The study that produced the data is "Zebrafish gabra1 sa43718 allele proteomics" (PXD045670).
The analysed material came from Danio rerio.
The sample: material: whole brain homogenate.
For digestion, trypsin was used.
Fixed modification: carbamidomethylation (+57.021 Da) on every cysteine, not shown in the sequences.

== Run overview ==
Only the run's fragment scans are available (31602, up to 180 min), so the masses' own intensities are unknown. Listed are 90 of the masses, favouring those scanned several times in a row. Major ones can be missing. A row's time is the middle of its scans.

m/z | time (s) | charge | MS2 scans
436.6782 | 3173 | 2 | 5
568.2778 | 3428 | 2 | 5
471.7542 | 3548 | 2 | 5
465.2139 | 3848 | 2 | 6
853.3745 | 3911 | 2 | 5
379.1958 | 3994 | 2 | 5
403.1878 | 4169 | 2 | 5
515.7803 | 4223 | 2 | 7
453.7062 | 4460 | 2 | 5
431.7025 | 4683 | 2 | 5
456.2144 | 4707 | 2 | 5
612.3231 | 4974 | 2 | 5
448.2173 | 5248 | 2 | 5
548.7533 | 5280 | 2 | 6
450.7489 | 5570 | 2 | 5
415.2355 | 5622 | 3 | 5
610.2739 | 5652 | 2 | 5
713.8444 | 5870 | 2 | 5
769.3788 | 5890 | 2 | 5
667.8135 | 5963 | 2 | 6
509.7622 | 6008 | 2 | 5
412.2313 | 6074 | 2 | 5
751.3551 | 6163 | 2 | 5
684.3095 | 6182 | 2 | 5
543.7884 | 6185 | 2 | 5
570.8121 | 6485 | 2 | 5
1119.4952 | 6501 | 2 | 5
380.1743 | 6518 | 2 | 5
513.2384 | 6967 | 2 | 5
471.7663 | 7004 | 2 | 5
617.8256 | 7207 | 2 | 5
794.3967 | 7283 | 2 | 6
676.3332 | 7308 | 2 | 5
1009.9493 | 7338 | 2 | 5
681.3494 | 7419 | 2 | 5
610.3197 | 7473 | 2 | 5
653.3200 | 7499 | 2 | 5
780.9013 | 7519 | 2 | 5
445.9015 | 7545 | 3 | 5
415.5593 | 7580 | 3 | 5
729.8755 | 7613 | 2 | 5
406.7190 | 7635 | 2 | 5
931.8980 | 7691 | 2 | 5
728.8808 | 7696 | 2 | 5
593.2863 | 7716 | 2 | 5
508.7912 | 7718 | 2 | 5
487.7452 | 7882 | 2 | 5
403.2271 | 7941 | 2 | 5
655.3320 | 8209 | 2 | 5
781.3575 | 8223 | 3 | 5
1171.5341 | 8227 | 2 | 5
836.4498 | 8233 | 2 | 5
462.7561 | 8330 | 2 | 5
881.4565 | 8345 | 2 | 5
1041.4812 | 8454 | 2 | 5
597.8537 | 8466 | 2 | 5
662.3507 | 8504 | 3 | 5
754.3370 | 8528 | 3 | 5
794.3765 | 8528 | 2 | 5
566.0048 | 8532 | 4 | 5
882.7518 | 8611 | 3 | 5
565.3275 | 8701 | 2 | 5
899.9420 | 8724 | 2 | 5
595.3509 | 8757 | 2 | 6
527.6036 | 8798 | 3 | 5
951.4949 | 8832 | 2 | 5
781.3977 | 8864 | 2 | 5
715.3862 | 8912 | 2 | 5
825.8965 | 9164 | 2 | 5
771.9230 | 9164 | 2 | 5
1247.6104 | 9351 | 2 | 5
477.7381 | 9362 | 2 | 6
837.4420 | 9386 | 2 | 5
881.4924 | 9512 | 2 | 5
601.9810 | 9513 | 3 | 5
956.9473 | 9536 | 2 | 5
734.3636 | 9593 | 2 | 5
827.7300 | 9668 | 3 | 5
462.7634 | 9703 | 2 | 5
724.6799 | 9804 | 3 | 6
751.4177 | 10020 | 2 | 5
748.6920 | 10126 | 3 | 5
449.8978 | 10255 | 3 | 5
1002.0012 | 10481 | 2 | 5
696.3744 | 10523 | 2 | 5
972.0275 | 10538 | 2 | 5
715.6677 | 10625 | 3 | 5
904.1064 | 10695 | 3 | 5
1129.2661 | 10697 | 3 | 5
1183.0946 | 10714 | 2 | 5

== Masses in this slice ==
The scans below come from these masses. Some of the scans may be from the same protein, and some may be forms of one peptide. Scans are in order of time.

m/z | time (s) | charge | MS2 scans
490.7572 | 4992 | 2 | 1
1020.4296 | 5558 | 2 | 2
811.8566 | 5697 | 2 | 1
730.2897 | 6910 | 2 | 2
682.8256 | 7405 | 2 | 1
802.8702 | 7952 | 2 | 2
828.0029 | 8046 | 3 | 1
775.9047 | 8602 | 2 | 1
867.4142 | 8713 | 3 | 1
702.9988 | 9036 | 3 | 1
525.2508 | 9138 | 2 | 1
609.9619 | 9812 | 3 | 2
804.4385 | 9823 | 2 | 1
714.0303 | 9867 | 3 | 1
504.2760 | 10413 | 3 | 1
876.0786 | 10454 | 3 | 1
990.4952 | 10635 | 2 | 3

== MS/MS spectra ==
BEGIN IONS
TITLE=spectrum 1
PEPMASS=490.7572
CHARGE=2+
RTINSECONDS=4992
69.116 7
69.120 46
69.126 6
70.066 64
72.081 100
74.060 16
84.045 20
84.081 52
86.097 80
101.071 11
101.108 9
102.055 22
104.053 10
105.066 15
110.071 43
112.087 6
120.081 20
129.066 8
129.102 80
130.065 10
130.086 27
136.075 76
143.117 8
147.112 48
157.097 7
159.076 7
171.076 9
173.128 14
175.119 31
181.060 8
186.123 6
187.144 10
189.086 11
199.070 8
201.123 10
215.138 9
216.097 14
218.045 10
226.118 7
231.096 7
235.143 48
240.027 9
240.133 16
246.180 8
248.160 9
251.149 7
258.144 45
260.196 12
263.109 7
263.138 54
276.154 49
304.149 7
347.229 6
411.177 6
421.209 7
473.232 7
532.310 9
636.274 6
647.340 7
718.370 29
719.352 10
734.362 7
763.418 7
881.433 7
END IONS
Ion assignments:
* 147.112 = y1+
* 246.180 = y2+
* 347.229 = y3+
* 532.310 = y5+
* 647.340 = y6+
* 718.370 = y7+
* 881.433 = y8+
* 263.138 = b2+
* 129.102 = y1-H2O+
* 130.086 = y1-NH3+
* 258.144 = y5-NH3++
* 235.143 = a2+
* 72.081 = imm V
* 74.060 = imm T
* 84.081 = imm K-NH3
* 101.108 = imm K
* 136.075 = imm Y
Suggested sequence: VYADANTVK [very strong, 99%]
Source protein: non-specific serine/threonine protein kinase (csnk2a2a, Q90457)

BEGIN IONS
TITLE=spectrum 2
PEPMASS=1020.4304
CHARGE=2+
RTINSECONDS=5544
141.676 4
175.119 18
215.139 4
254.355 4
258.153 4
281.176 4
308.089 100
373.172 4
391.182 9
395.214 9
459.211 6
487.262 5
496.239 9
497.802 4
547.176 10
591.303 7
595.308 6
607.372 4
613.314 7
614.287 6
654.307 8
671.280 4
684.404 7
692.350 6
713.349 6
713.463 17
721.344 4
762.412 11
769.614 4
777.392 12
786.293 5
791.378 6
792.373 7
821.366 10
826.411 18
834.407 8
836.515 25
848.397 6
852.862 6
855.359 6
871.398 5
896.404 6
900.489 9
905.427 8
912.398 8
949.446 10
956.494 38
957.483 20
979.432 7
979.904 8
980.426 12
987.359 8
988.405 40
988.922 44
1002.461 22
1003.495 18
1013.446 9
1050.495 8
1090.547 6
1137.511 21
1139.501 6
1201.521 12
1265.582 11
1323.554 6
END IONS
Ion assignments:
* 175.119 = y1+
* 459.211 = y3+
* 855.359 = y6+
* 912.398 = y7+
* 1013.446 = y8+
* 1201.521 = y10+
* 852.862 = y15++
* 395.214 = y3-CH4SO+
* 848.397 = y7-CH4SO+
* 949.446 = y8-CH4SO+
* 1050.495 = y9-CH4SO+
* 1265.582 = y11-CH4SO+
* 547.176 = b6-NH3+
Suggested sequence: YGDGGNFQSTTGHCVHM(ox)R [strong, 90%]
Source protein: Heterogeneous nuclear ribonucleoprotein H1,-like (hnrnph1l, F1QFJ8)

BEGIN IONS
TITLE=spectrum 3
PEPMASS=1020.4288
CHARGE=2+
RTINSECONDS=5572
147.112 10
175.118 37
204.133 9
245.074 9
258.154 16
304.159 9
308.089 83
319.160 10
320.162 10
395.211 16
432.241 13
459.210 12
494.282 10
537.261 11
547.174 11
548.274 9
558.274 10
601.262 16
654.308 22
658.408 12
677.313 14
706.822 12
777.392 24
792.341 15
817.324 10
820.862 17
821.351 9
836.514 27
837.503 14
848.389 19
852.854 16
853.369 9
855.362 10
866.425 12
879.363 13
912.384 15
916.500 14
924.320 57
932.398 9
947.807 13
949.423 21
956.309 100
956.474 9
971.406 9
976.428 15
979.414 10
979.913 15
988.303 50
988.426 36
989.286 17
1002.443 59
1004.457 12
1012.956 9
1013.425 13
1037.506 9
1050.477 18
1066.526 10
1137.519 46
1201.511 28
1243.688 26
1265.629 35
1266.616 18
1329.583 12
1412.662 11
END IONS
Same precursor as scan 2 and at about the same time. Shared peaks include scan 2's y1+, y3+, y6+, y7+, y8+, y10+ and y15++.
Ion assignments:
* 175.118 = y1+
* 459.210 = y3+
* 558.274 = y4+
* 855.362 = y6+
* 912.384 = y7+
* 1013.425 = y8+
* 1201.511 = y10+
* 601.262 = y10++
* 1329.583 = y11+
* 852.854 = y15++
* 258.154 = y2-CH4SO+
* 395.211 = y3-CH4SO+
* 494.282 = y4-CH4SO+
* 654.308 = y5-CH4SO+
* 848.389 = y7-CH4SO+
* 1050.477 = y9-CH4SO+
* 1137.519 = y10-CH4SO+
* 820.862 = y15-CH4SO++
* 547.174 = b6-NH3+
Suggested sequence: YGDGGNFQSTTGHCVHM(ox)R [strong, 90%]
Source protein: Heterogeneous nuclear ribonucleoprotein H1,-like (hnrnph1l, F1QFJ8)

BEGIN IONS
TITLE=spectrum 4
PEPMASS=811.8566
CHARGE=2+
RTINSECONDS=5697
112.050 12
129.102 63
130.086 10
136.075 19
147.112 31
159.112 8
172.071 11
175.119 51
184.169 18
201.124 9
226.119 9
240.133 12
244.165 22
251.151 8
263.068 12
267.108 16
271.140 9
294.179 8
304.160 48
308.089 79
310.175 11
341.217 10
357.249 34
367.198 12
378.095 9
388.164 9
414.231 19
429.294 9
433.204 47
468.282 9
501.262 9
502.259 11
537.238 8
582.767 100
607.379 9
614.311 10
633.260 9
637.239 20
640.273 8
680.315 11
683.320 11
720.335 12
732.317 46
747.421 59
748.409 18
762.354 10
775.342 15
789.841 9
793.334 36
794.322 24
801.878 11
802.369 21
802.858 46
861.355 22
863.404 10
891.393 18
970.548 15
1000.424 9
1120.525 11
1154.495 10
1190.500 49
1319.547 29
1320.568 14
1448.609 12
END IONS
Ion assignments:
* 175.119 = y1+
* 304.160 = y2+
* 433.204 = y3+
* 732.317 = y6+
* 861.355 = y7+
* 582.767 = y9++
* 640.273 = y10++
* 762.354 = b7+
* 891.393 = b8+
* 1190.500 = b11+
* 1319.547 = b12+
* 1448.609 = b13+
* 1000.424 = y8-NH3+
* 863.404 = a8+
* 802.858 = precursor-H2O++
Suggested sequence: GGQTDFREPSDEER [very strong, 99%]
Source protein: Eukaryotic translation initiation factor 4H (eif4h, F1QYM4)

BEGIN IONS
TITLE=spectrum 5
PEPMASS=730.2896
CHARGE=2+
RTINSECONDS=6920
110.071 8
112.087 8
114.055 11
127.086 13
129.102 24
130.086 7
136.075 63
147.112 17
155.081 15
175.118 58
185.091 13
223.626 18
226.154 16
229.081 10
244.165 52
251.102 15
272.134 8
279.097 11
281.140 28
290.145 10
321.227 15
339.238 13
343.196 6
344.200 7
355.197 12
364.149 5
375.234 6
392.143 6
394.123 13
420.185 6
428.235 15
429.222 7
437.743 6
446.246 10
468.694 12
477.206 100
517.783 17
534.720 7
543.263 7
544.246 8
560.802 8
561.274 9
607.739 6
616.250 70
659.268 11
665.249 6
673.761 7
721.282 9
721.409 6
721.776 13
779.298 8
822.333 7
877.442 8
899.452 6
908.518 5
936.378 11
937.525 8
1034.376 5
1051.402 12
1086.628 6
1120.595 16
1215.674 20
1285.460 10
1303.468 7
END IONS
Ion assignments:
* 175.118 = y1+
* 290.145 = y2+
* 446.246 = y3+
* 561.274 = y4+
* 420.185 = y6++
* 477.206 = y7++
* 534.720 = y8++
* 616.250 = y9++
* 673.761 = y10++
* 114.055 = b1+
* 229.081 = b2+
* 392.143 = b3+
* 1285.460 = b10+
* 272.134 = y2-H2O+
* 428.235 = y3-H2O+
* 429.222 = y3-NH3+
* 543.263 = y4-H2O+
* 544.246 = y4-NH3+
* 659.268 = y5-NH3+
* 822.333 = y6-NH3+
* 936.378 = y7-NH3+
* 468.694 = y7-NH3++
* 1051.402 = y8-NH3+
* 607.739 = y9-NH3++
* 665.249 = y10-NH3++
* 364.149 = a3+
* 721.282 = precursor-H2O++
* 721.776 = precursor-NH3++
* 251.102 = internal-DY-CO
* 279.097 = internal-DY
* 394.123 = internal-DYD
* 112.087 = imm R-NH3
* 136.075 = imm Y
Suggested sequence: (ac)-ADYDNYDDRDR [very strong, 99%]
Source protein: Eukaryotic translation initiation factor 4H (eif4h, F1QYM4)
Probable second peptide in the scan: KPLPDHVSIVEPK (2+, m/z 729.92): y1+ 147.112, b2+ 226.154, y2+ 244.165, b3+ 339.238, y8+ 908.518, b10+ 1086.628, y10+ 1120.595, b11+ 1215.674

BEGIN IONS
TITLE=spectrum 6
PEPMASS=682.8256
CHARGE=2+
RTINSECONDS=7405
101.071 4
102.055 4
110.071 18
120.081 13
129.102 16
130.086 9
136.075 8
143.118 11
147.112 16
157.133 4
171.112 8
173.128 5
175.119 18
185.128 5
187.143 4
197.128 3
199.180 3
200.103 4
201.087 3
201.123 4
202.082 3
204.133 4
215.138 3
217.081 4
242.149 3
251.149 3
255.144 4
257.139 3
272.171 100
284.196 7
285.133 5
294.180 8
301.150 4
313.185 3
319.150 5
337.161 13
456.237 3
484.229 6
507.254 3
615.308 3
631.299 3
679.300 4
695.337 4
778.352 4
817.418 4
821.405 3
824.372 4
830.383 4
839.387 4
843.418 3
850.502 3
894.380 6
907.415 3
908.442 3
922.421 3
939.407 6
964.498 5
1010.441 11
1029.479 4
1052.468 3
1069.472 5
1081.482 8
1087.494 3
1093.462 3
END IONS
Ion assignments:
* 175.119 = y1+
* 272.171 = y2+
* 200.103 = b2+
* 337.161 = b3+
* 484.229 = b4+
* 631.299 = b5+
* 255.144 = y2-NH3+
* 817.418 = y7-CH4SO+
* 319.150 = b3-H2O+
* 1029.479 = b9-CH4SO+
* 456.237 = a4+
* 173.128 = internal-VT-CO
* 201.123 = internal-VT
* 217.081 = internal-TD
* 257.139 = internal-HF-CO
* 285.133 = internal-HF
* 101.071 = imm Q
* 110.071 = imm H
* 120.081 = imm F
Suggested sequence: AQHFFM(ox)VTDPR [very strong, 99%]
Source protein: Sidoreflexin (sfxn3, A1L257)

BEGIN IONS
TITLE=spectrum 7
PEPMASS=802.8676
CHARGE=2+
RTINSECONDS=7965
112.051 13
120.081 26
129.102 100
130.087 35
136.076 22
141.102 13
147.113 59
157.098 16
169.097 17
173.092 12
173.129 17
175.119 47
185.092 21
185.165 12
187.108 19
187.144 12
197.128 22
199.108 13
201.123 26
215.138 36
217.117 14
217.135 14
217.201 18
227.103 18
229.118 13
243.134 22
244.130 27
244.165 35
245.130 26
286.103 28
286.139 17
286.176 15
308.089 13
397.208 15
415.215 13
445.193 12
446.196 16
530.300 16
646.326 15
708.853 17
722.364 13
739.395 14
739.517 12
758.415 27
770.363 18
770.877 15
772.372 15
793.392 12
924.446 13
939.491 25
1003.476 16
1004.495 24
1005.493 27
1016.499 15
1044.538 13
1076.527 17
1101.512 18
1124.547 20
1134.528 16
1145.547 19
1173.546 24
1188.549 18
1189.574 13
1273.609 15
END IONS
Ion assignments:
* 175.119 = y1+
* 530.300 = y6+
* 758.415 = y8+
* 1016.499 = y10+
* 1145.547 = y11+
* 1273.609 = y12+
* 185.092 = b2+
* 157.098 = a2+
Suggested sequence: SPM(ox)QEEEDLAAGVGR [strong, 90%]
Source protein: Ubiquitin carboxyl-terminal hydrolase BAP1 (bap1, A1L2G3)

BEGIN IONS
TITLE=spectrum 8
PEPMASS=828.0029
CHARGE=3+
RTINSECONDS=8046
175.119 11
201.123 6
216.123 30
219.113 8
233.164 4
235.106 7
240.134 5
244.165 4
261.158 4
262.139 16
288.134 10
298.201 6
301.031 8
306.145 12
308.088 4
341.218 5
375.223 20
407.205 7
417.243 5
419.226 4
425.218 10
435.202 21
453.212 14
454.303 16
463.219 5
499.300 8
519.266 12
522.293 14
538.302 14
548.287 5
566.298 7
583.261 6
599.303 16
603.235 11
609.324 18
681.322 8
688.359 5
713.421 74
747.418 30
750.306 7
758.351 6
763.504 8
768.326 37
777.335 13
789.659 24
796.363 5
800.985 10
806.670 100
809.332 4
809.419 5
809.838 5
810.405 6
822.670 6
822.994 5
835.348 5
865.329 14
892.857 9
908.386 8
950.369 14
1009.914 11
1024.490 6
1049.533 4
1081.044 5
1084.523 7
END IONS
Ion assignments:
* 175.119 = y1+
* 583.261 = y5+
* 809.332 = y15++
* 789.659 = y21+++
* 603.235 = b5+
* 750.306 = b6+
* 865.329 = b7+
* 835.348 = b15++
* 892.857 = b16++
* 950.369 = b17++
* 519.266 = y5-CH4SO+
* 777.335 = y15-CH4SO++
* 806.670 = precursor-CH4SO+++
* 809.838 = y15++ M+1
Suggested sequence: DSREDFDQSGGGFRDDDFM(ox)GGR [strong, 90%]
Source protein: Eukaryotic translation initiation factor 4H (eif4h, F1QYM4)

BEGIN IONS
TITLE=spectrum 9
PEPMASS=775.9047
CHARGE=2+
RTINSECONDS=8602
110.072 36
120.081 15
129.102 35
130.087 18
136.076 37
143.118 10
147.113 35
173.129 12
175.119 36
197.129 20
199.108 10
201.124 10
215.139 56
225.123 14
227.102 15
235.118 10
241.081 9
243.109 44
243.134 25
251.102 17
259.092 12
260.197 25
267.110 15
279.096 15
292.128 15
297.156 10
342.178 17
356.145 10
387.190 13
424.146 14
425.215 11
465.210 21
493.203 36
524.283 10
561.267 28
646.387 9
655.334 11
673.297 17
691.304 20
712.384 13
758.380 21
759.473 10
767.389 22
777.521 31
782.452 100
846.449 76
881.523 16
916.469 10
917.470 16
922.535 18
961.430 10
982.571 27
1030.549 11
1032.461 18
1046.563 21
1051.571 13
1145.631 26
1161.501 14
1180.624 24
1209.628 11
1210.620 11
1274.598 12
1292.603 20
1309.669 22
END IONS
Ion assignments:
* 175.119 = y1+
* 846.449 = y8+
* 1046.563 = y10+
* 1209.628 = y11+
* 243.109 = b3+
* 342.178 = b4+
* 782.452 = y8-CH4SO+
* 881.523 = y9-CH4SO+
* 982.571 = y10-CH4SO+
* 1145.631 = y11-CH4SO+
* 767.389 = precursor-NH3++
* 136.076 = imm Y
Suggested sequence: GGQVYTVPVGGM(ox)LTR [strong, 90%]
Source protein: Proteasome subunit beta (psmb6, O57332)

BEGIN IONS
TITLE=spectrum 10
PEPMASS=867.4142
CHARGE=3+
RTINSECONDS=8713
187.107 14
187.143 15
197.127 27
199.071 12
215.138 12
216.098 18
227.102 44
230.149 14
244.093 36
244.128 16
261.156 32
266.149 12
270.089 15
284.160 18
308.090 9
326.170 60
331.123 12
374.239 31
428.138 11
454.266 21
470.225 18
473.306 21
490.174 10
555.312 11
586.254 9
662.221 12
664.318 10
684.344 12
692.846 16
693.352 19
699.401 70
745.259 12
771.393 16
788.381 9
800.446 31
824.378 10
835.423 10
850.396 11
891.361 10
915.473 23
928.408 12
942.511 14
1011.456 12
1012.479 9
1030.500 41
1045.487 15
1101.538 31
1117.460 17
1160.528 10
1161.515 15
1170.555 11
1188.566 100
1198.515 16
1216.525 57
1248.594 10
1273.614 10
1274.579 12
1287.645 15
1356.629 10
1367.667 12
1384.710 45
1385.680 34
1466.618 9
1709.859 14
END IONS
Ion assignments:
* 261.156 = y2+
* 374.239 = y3+
* 473.306 = y4+
* 699.401 = y6+
* 800.446 = y7+
* 915.473 = y8+
* 1030.500 = y9+
* 1101.538 = y10+
* 1188.566 = y11+
* 1287.645 = y12+
* 1384.710 = y13+
* 692.846 = y13++
* 1709.859 = y16+
* 244.093 = b3+
* 331.123 = b4+
* 662.221 = b7+
* 891.361 = b9+
* 1117.460 = b11+
* 1216.525 = b12+
* 244.128 = y2-NH3+
* 1012.479 = y9-H2O+
* 1367.667 = y13-NH3+
* 684.344 = y13-NH3++
* 428.138 = b5-H2O+
* 745.259 = b8-H2O+
* 1198.515 = b12-H2O+
* 1161.515 = b23-H2O++
* 216.098 = a3+
* 187.107 = internal-VS
* 197.127 = internal-VP
* 227.102 = internal-PE
* 230.149 = internal-TK
* 266.149 = internal-PVS-H2O
* 284.160 = internal-PVS
* 326.170 = internal-PEV
* 454.266 = internal-KPEV
* 470.225 = internal-PVSAD
* 693.352 = y13++ M+1
Suggested sequence: DGASDSETKPEVPVSADDTPEVLNK [very strong, 99%]
Source protein: Phosphatidate cytidylyltransferase (cds2, Q7SXP9)

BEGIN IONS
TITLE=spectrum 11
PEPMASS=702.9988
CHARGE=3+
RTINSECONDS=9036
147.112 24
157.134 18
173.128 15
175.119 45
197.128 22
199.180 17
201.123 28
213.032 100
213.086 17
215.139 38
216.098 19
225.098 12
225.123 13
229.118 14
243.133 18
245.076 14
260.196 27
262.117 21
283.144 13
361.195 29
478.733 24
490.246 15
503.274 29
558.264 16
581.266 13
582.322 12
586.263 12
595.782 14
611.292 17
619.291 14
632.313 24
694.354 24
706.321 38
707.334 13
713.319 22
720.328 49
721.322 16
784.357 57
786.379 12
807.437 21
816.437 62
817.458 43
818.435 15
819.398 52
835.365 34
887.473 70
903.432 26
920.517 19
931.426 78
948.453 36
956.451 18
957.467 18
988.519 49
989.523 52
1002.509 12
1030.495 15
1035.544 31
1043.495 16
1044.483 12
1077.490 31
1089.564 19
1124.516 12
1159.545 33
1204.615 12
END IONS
Ion assignments:
* 147.112 = y1+
* 260.196 = y2+
* 490.246 = y4+
* 619.291 = y5+
* 706.321 = y6+
* 835.365 = y7+
* 948.453 = y8+
* 1077.490 = y9+
* 713.319 = b7+
* 784.357 = b8+
* 931.426 = b9+
* 1030.495 = b10+
* 1159.545 = b11+
* 903.432 = a9+
Suggested sequence: EGRPSGEAFVELESEDDLK [very strong, 99%]
Source protein: Heterogeneous nuclear ribonucleoprotein H1,-like (hnrnph1l, F1QFJ8)

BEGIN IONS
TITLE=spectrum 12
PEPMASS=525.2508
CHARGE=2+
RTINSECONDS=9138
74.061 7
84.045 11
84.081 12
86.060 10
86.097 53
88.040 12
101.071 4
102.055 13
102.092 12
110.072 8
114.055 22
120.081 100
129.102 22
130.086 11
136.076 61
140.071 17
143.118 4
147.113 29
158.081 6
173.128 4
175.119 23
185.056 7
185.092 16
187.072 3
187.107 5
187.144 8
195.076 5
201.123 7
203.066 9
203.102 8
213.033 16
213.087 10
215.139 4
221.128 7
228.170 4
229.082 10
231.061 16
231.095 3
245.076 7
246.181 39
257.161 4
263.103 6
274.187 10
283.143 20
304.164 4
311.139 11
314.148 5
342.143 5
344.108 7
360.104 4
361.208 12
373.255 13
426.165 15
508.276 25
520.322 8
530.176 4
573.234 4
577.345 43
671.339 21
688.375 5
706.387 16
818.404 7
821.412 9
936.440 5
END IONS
Ion assignments:
* 175.119 = y1+
* 274.187 = y2+
* 373.255 = y3+
* 520.322 = y4+
* 577.345 = y5+
* 706.387 = y6+
* 821.412 = y7+
* 936.440 = y8+
* 114.055 = b1+
* 229.082 = b2+
* 344.108 = b3+
* 530.176 = b5+
* 257.161 = y2-NH3+
* 688.375 = y6-H2O+
* 86.060 = a1+
* 304.164 = internal-GFV
* 360.104 = internal-DDE
* 84.045 = imm E-H2O
* 88.040 = imm D
* 102.055 = imm E
* 120.081 = imm F
Suggested sequence: (ac)-ADDEGFVVR [very strong, 99%]
Source protein: Heterogeneous nuclear ribonucleoprotein H1,-like (hnrnph1l, F1QFJ8)
Probable second peptide in the scan: ETFYFDVK (2+, m/z 524.75): y1+ 147.113, b2+ 231.095, y2+ 246.181, y3+ 361.208, y4+ 508.276, y5+ 671.339, y6+ 818.404

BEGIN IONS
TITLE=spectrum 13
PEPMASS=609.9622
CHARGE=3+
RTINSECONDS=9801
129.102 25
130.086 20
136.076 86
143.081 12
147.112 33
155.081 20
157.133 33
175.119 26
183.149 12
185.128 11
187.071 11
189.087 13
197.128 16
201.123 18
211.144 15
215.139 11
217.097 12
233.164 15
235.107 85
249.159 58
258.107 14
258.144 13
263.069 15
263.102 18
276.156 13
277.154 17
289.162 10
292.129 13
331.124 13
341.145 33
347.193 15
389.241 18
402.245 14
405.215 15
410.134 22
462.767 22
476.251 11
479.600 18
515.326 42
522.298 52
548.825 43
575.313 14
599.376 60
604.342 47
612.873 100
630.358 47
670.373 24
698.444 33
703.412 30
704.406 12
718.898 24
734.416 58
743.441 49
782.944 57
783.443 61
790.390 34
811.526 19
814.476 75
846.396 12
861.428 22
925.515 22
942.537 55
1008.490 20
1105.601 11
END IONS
Ion assignments:
* 147.112 = y1+
* 276.156 = y2+
* 347.193 = y3+
* 575.313 = y5+
* 790.390 = y7+
* 861.428 = y8+
* 1008.490 = y9+
* 189.087 = b2+
* 129.102 = y1-H2O+
* 130.086 = y1-NH3+
* 258.144 = y2-H2O+
Suggested sequence: STGEAFVQFASQDIAEK [strong, 90%]
Source protein: Heterogeneous nuclear ribonucleoprotein H1,-like (hnrnph1l, F1QFJ8)

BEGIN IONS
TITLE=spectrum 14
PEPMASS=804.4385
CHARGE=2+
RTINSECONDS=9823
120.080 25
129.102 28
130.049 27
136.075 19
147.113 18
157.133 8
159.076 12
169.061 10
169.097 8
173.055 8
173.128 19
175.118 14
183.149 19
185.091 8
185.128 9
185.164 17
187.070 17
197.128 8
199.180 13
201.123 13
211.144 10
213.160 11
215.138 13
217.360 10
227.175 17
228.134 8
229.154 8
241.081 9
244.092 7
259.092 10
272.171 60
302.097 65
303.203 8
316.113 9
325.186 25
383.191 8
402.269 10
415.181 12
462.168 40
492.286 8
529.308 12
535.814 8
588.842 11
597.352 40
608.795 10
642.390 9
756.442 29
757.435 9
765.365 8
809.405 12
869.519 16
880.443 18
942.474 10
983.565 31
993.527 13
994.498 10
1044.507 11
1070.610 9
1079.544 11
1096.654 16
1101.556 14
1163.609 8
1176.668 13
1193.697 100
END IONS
Ion assignments:
* 175.118 = y1+
* 272.171 = y2+
* 529.308 = y4+
* 642.390 = y5+
* 869.519 = y7+
* 983.565 = y8+
* 492.286 = y8++
* 1096.654 = y9+
* 1193.697 = y10+
* 597.352 = y10++
* 130.049 = b1+
* 187.070 = b2+
* 302.097 = b3+
* 415.181 = b4+
* 1176.668 = y10-NH3+
* 588.842 = y10-NH3++
* 169.061 = b2-H2O+
* 159.076 = a2+
* 173.055 = internal-GD
* 183.149 = internal-LP-CO
* 211.144 = internal-LP
* 228.134 = internal-LN
* 325.186 = internal-PLN
* 383.191 = internal-GDLP
Suggested sequence: (ac)-SGDLPLNINIKEPR [very strong, 99%]
Source protein: Sidoreflexin (sfxn3, A1L257)

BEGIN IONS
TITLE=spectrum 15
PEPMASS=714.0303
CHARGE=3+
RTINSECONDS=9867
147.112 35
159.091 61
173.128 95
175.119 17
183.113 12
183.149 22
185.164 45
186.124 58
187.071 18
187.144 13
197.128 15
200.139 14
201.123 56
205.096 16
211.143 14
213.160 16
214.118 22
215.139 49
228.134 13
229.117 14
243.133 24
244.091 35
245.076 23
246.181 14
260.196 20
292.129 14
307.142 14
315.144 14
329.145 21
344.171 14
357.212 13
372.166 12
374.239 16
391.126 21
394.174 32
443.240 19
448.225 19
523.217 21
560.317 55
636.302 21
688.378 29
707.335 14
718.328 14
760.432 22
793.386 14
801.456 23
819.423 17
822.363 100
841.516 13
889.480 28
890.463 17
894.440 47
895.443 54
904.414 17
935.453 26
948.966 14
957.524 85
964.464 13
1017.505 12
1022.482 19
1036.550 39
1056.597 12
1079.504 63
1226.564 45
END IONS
Ion assignments:
* 175.119 = y1+
* 560.317 = y5+
* 688.378 = y6+
* 801.456 = y7+
* 964.464 = y16++
* 213.160 = b2+
* 1226.564 = b10+
* 895.443 = b15-H2O++
* 185.164 = a2+
Suggested sequence: LVDNFQHEENLLQQVASR [strong, 90%]
Source protein: E3 ubiquitin-protein ligase TRIP12 (trip12, F1RCR6)
Probable second peptide in the scan: SLFGSIGEIESCK (2+, m/z 713.85): y1+ 147.112, b2+ 201.123, y2+ 307.142, y3+ 394.174, y4+ 523.217, y5+ 636.302, y7+ 822.363, y8+ 935.453, y9+ 1022.482, y10+ 1079.504

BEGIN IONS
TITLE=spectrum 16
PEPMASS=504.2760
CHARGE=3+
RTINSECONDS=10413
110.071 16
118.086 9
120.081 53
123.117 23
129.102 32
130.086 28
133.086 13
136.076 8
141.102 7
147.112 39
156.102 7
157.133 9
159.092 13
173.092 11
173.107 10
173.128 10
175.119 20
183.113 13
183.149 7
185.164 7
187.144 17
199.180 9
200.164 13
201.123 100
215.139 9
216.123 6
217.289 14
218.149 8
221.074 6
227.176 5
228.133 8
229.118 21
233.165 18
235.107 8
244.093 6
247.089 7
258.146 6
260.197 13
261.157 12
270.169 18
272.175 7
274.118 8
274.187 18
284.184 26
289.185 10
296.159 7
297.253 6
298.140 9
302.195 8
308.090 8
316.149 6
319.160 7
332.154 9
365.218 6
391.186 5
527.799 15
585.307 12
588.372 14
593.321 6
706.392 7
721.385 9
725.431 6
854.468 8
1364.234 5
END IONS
Ion assignments:
* 147.112 = y1+
* 260.197 = y2+
* 588.372 = y5+
* 725.431 = y6+
* 854.468 = y7+
* 527.799 = y9++
* 585.307 = y10++
* 229.118 = b2+
* 129.102 = y1-H2O+
* 130.086 = y1-NH3+
* 201.123 = a2+
* 298.140 = internal-IDS-H2O
* 316.149 = internal-IDS
* 110.071 = imm H
Suggested sequence: DLIDSLEHNLTLK [very strong, 99%]
Source protein: Rho GTPase-activating protein gacN (si:ch211-1a19.3, A0A0R4IVF2)

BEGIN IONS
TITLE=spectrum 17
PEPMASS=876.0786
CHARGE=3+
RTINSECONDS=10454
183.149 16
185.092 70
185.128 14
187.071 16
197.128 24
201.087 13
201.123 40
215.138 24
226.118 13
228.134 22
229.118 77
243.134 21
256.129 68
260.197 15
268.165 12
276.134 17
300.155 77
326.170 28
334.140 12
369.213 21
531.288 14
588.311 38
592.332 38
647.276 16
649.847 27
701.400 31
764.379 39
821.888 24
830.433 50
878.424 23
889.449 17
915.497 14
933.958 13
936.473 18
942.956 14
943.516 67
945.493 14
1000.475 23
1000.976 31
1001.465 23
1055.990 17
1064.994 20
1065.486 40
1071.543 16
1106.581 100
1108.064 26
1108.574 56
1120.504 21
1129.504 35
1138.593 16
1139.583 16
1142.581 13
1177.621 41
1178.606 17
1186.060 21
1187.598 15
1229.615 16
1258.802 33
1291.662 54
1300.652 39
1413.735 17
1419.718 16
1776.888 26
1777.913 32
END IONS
Ion assignments:
* 592.332 = y9++
* 649.847 = y10++
* 764.379 = y12++
* 821.888 = y13++
* 878.424 = y14++
* 942.956 = y15++
* 1000.475 = y16++
* 1064.994 = y17++
* 1129.504 = y18++
* 1186.060 = y19++
* 185.092 = b2+
* 256.129 = b3+
* 369.213 = b4+
* 933.958 = y15-H2O++
* 1055.990 = y17-H2O++
* 1120.504 = y18-H2O++
* 228.134 = a3+
* 1000.976 = y16++ M+1
* 1065.486 = y17++ M+1
Suggested sequence: (ac)-AAALEEDEIDNDDYYSLLNVRR [very strong, 99%]
Source protein: DnaJ homolog subfamily C member 11 (dnajc11a, Q802X9)
Probable second peptide in the scan: DAFQNAYLELGGLGER (2+, m/z 876.93): b2+ 187.071, b3+ 334.140, y5+ 531.288, y6+ 588.311, b6+ 647.276, y8+ 830.433, y9+ 943.516, y10+ 1106.581, y11+ 1177.621, y12+ 1291.662, y13+ 1419.718

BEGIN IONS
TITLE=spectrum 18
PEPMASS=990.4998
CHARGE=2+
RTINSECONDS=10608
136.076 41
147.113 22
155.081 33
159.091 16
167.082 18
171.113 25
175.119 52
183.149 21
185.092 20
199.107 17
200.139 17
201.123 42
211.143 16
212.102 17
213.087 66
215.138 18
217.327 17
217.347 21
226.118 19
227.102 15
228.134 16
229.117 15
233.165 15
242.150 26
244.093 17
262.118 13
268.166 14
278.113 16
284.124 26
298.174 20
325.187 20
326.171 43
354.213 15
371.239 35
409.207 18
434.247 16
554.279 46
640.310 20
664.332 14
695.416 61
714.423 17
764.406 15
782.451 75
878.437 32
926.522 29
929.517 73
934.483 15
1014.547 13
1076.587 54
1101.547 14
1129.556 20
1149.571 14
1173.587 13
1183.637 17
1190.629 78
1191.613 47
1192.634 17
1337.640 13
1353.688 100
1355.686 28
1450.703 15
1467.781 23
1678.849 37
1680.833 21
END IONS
Ion assignments:
* 175.119 = y1+
* 371.239 = y3+
* 695.416 = y6+
* 782.451 = y7+
* 929.517 = y8+
* 1076.587 = y9+
* 1190.629 = y10+
* 1353.688 = y11+
* 1678.849 = y14+
* 354.213 = y3-NH3+
* 155.081 = b2-H2O+
* 284.124 = b3-H2O+
* 298.174 = internal-SPL
* 325.187 = internal-PLN
* 326.171 = internal-PDI
* 136.076 = imm Y
Suggested sequence: ATEPDIYNFFSPLNPVR [very strong, 99%]
Source protein: Heterogeneous nuclear ribonucleoprotein H1,-like (hnrnph1l, F1QFJ8)

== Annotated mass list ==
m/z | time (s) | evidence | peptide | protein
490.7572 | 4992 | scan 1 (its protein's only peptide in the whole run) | VYADANTVK | csnk2a2a (rests on one peptide)
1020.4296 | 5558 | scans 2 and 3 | YGDGGNFQSTTGHCVHM(ox)R | hnrnph1l
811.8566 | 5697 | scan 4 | GGQTDFREPSDEER | eif4h
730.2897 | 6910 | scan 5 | (ac)-ADYDNYDDRDR | eif4h
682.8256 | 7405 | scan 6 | AQHFFM(ox)VTDPR | sfxn3
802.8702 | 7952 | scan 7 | SPM(ox)QEEEDLAAGVGR | bap1
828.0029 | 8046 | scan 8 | DSREDFDQSGGGFRDDDFM(ox)GGR | eif4h
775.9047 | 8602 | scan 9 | GGQVYTVPVGGM(ox)LTR | psmb6
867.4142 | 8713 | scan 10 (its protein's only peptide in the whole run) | DGASDSETKPEVPVSADDTPEVLNK | cds2 (rests on one peptide)
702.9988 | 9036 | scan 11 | EGRPSGEAFVELESEDDLK | hnrnph1l
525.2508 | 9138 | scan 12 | (ac)-ADDEGFVVR | hnrnph1l
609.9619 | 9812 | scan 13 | STGEAFVQFASQDIAEK | hnrnph1l
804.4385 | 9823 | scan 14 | (ac)-SGDLPLNINIKEPR | sfxn3
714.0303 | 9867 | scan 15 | LVDNFQHEENLLQQVASR | trip12
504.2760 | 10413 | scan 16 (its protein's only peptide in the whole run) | DLIDSLEHNLTLK | si:ch211-1a19.3 (rests on one peptide)
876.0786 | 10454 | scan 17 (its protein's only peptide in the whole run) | (ac)-AAALEEDEIDNDDYYSLLNVRR | dnajc11a (rests on one peptide)
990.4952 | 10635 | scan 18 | ATEPDIYNFFSPLNPVR | hnrnph1l

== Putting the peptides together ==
- Scans 2, 3, 11, 12, 13 and 18: 5 peptides of Heterogeneous nuclear ribonucleoprotein H1,-like (hnrnph1l, F1QFJ8). These scans cover residues 2-10, 46-64, 147-163, 242-259 and 265-281 of its 407 residues.
- Scans 4, 5 and 8: 3 peptides of Eukaryotic translation initiation factor 4H (eif4h, F1QYM4). These scans cover residues 2-12, 151-172 and 206-219 of its 256 residues.
- Scans 6 and 14: 2 peptides of Sidoreflexin (sfxn3, A1L257). These scans cover residues 2-15 and 25-35 of its 322 residues.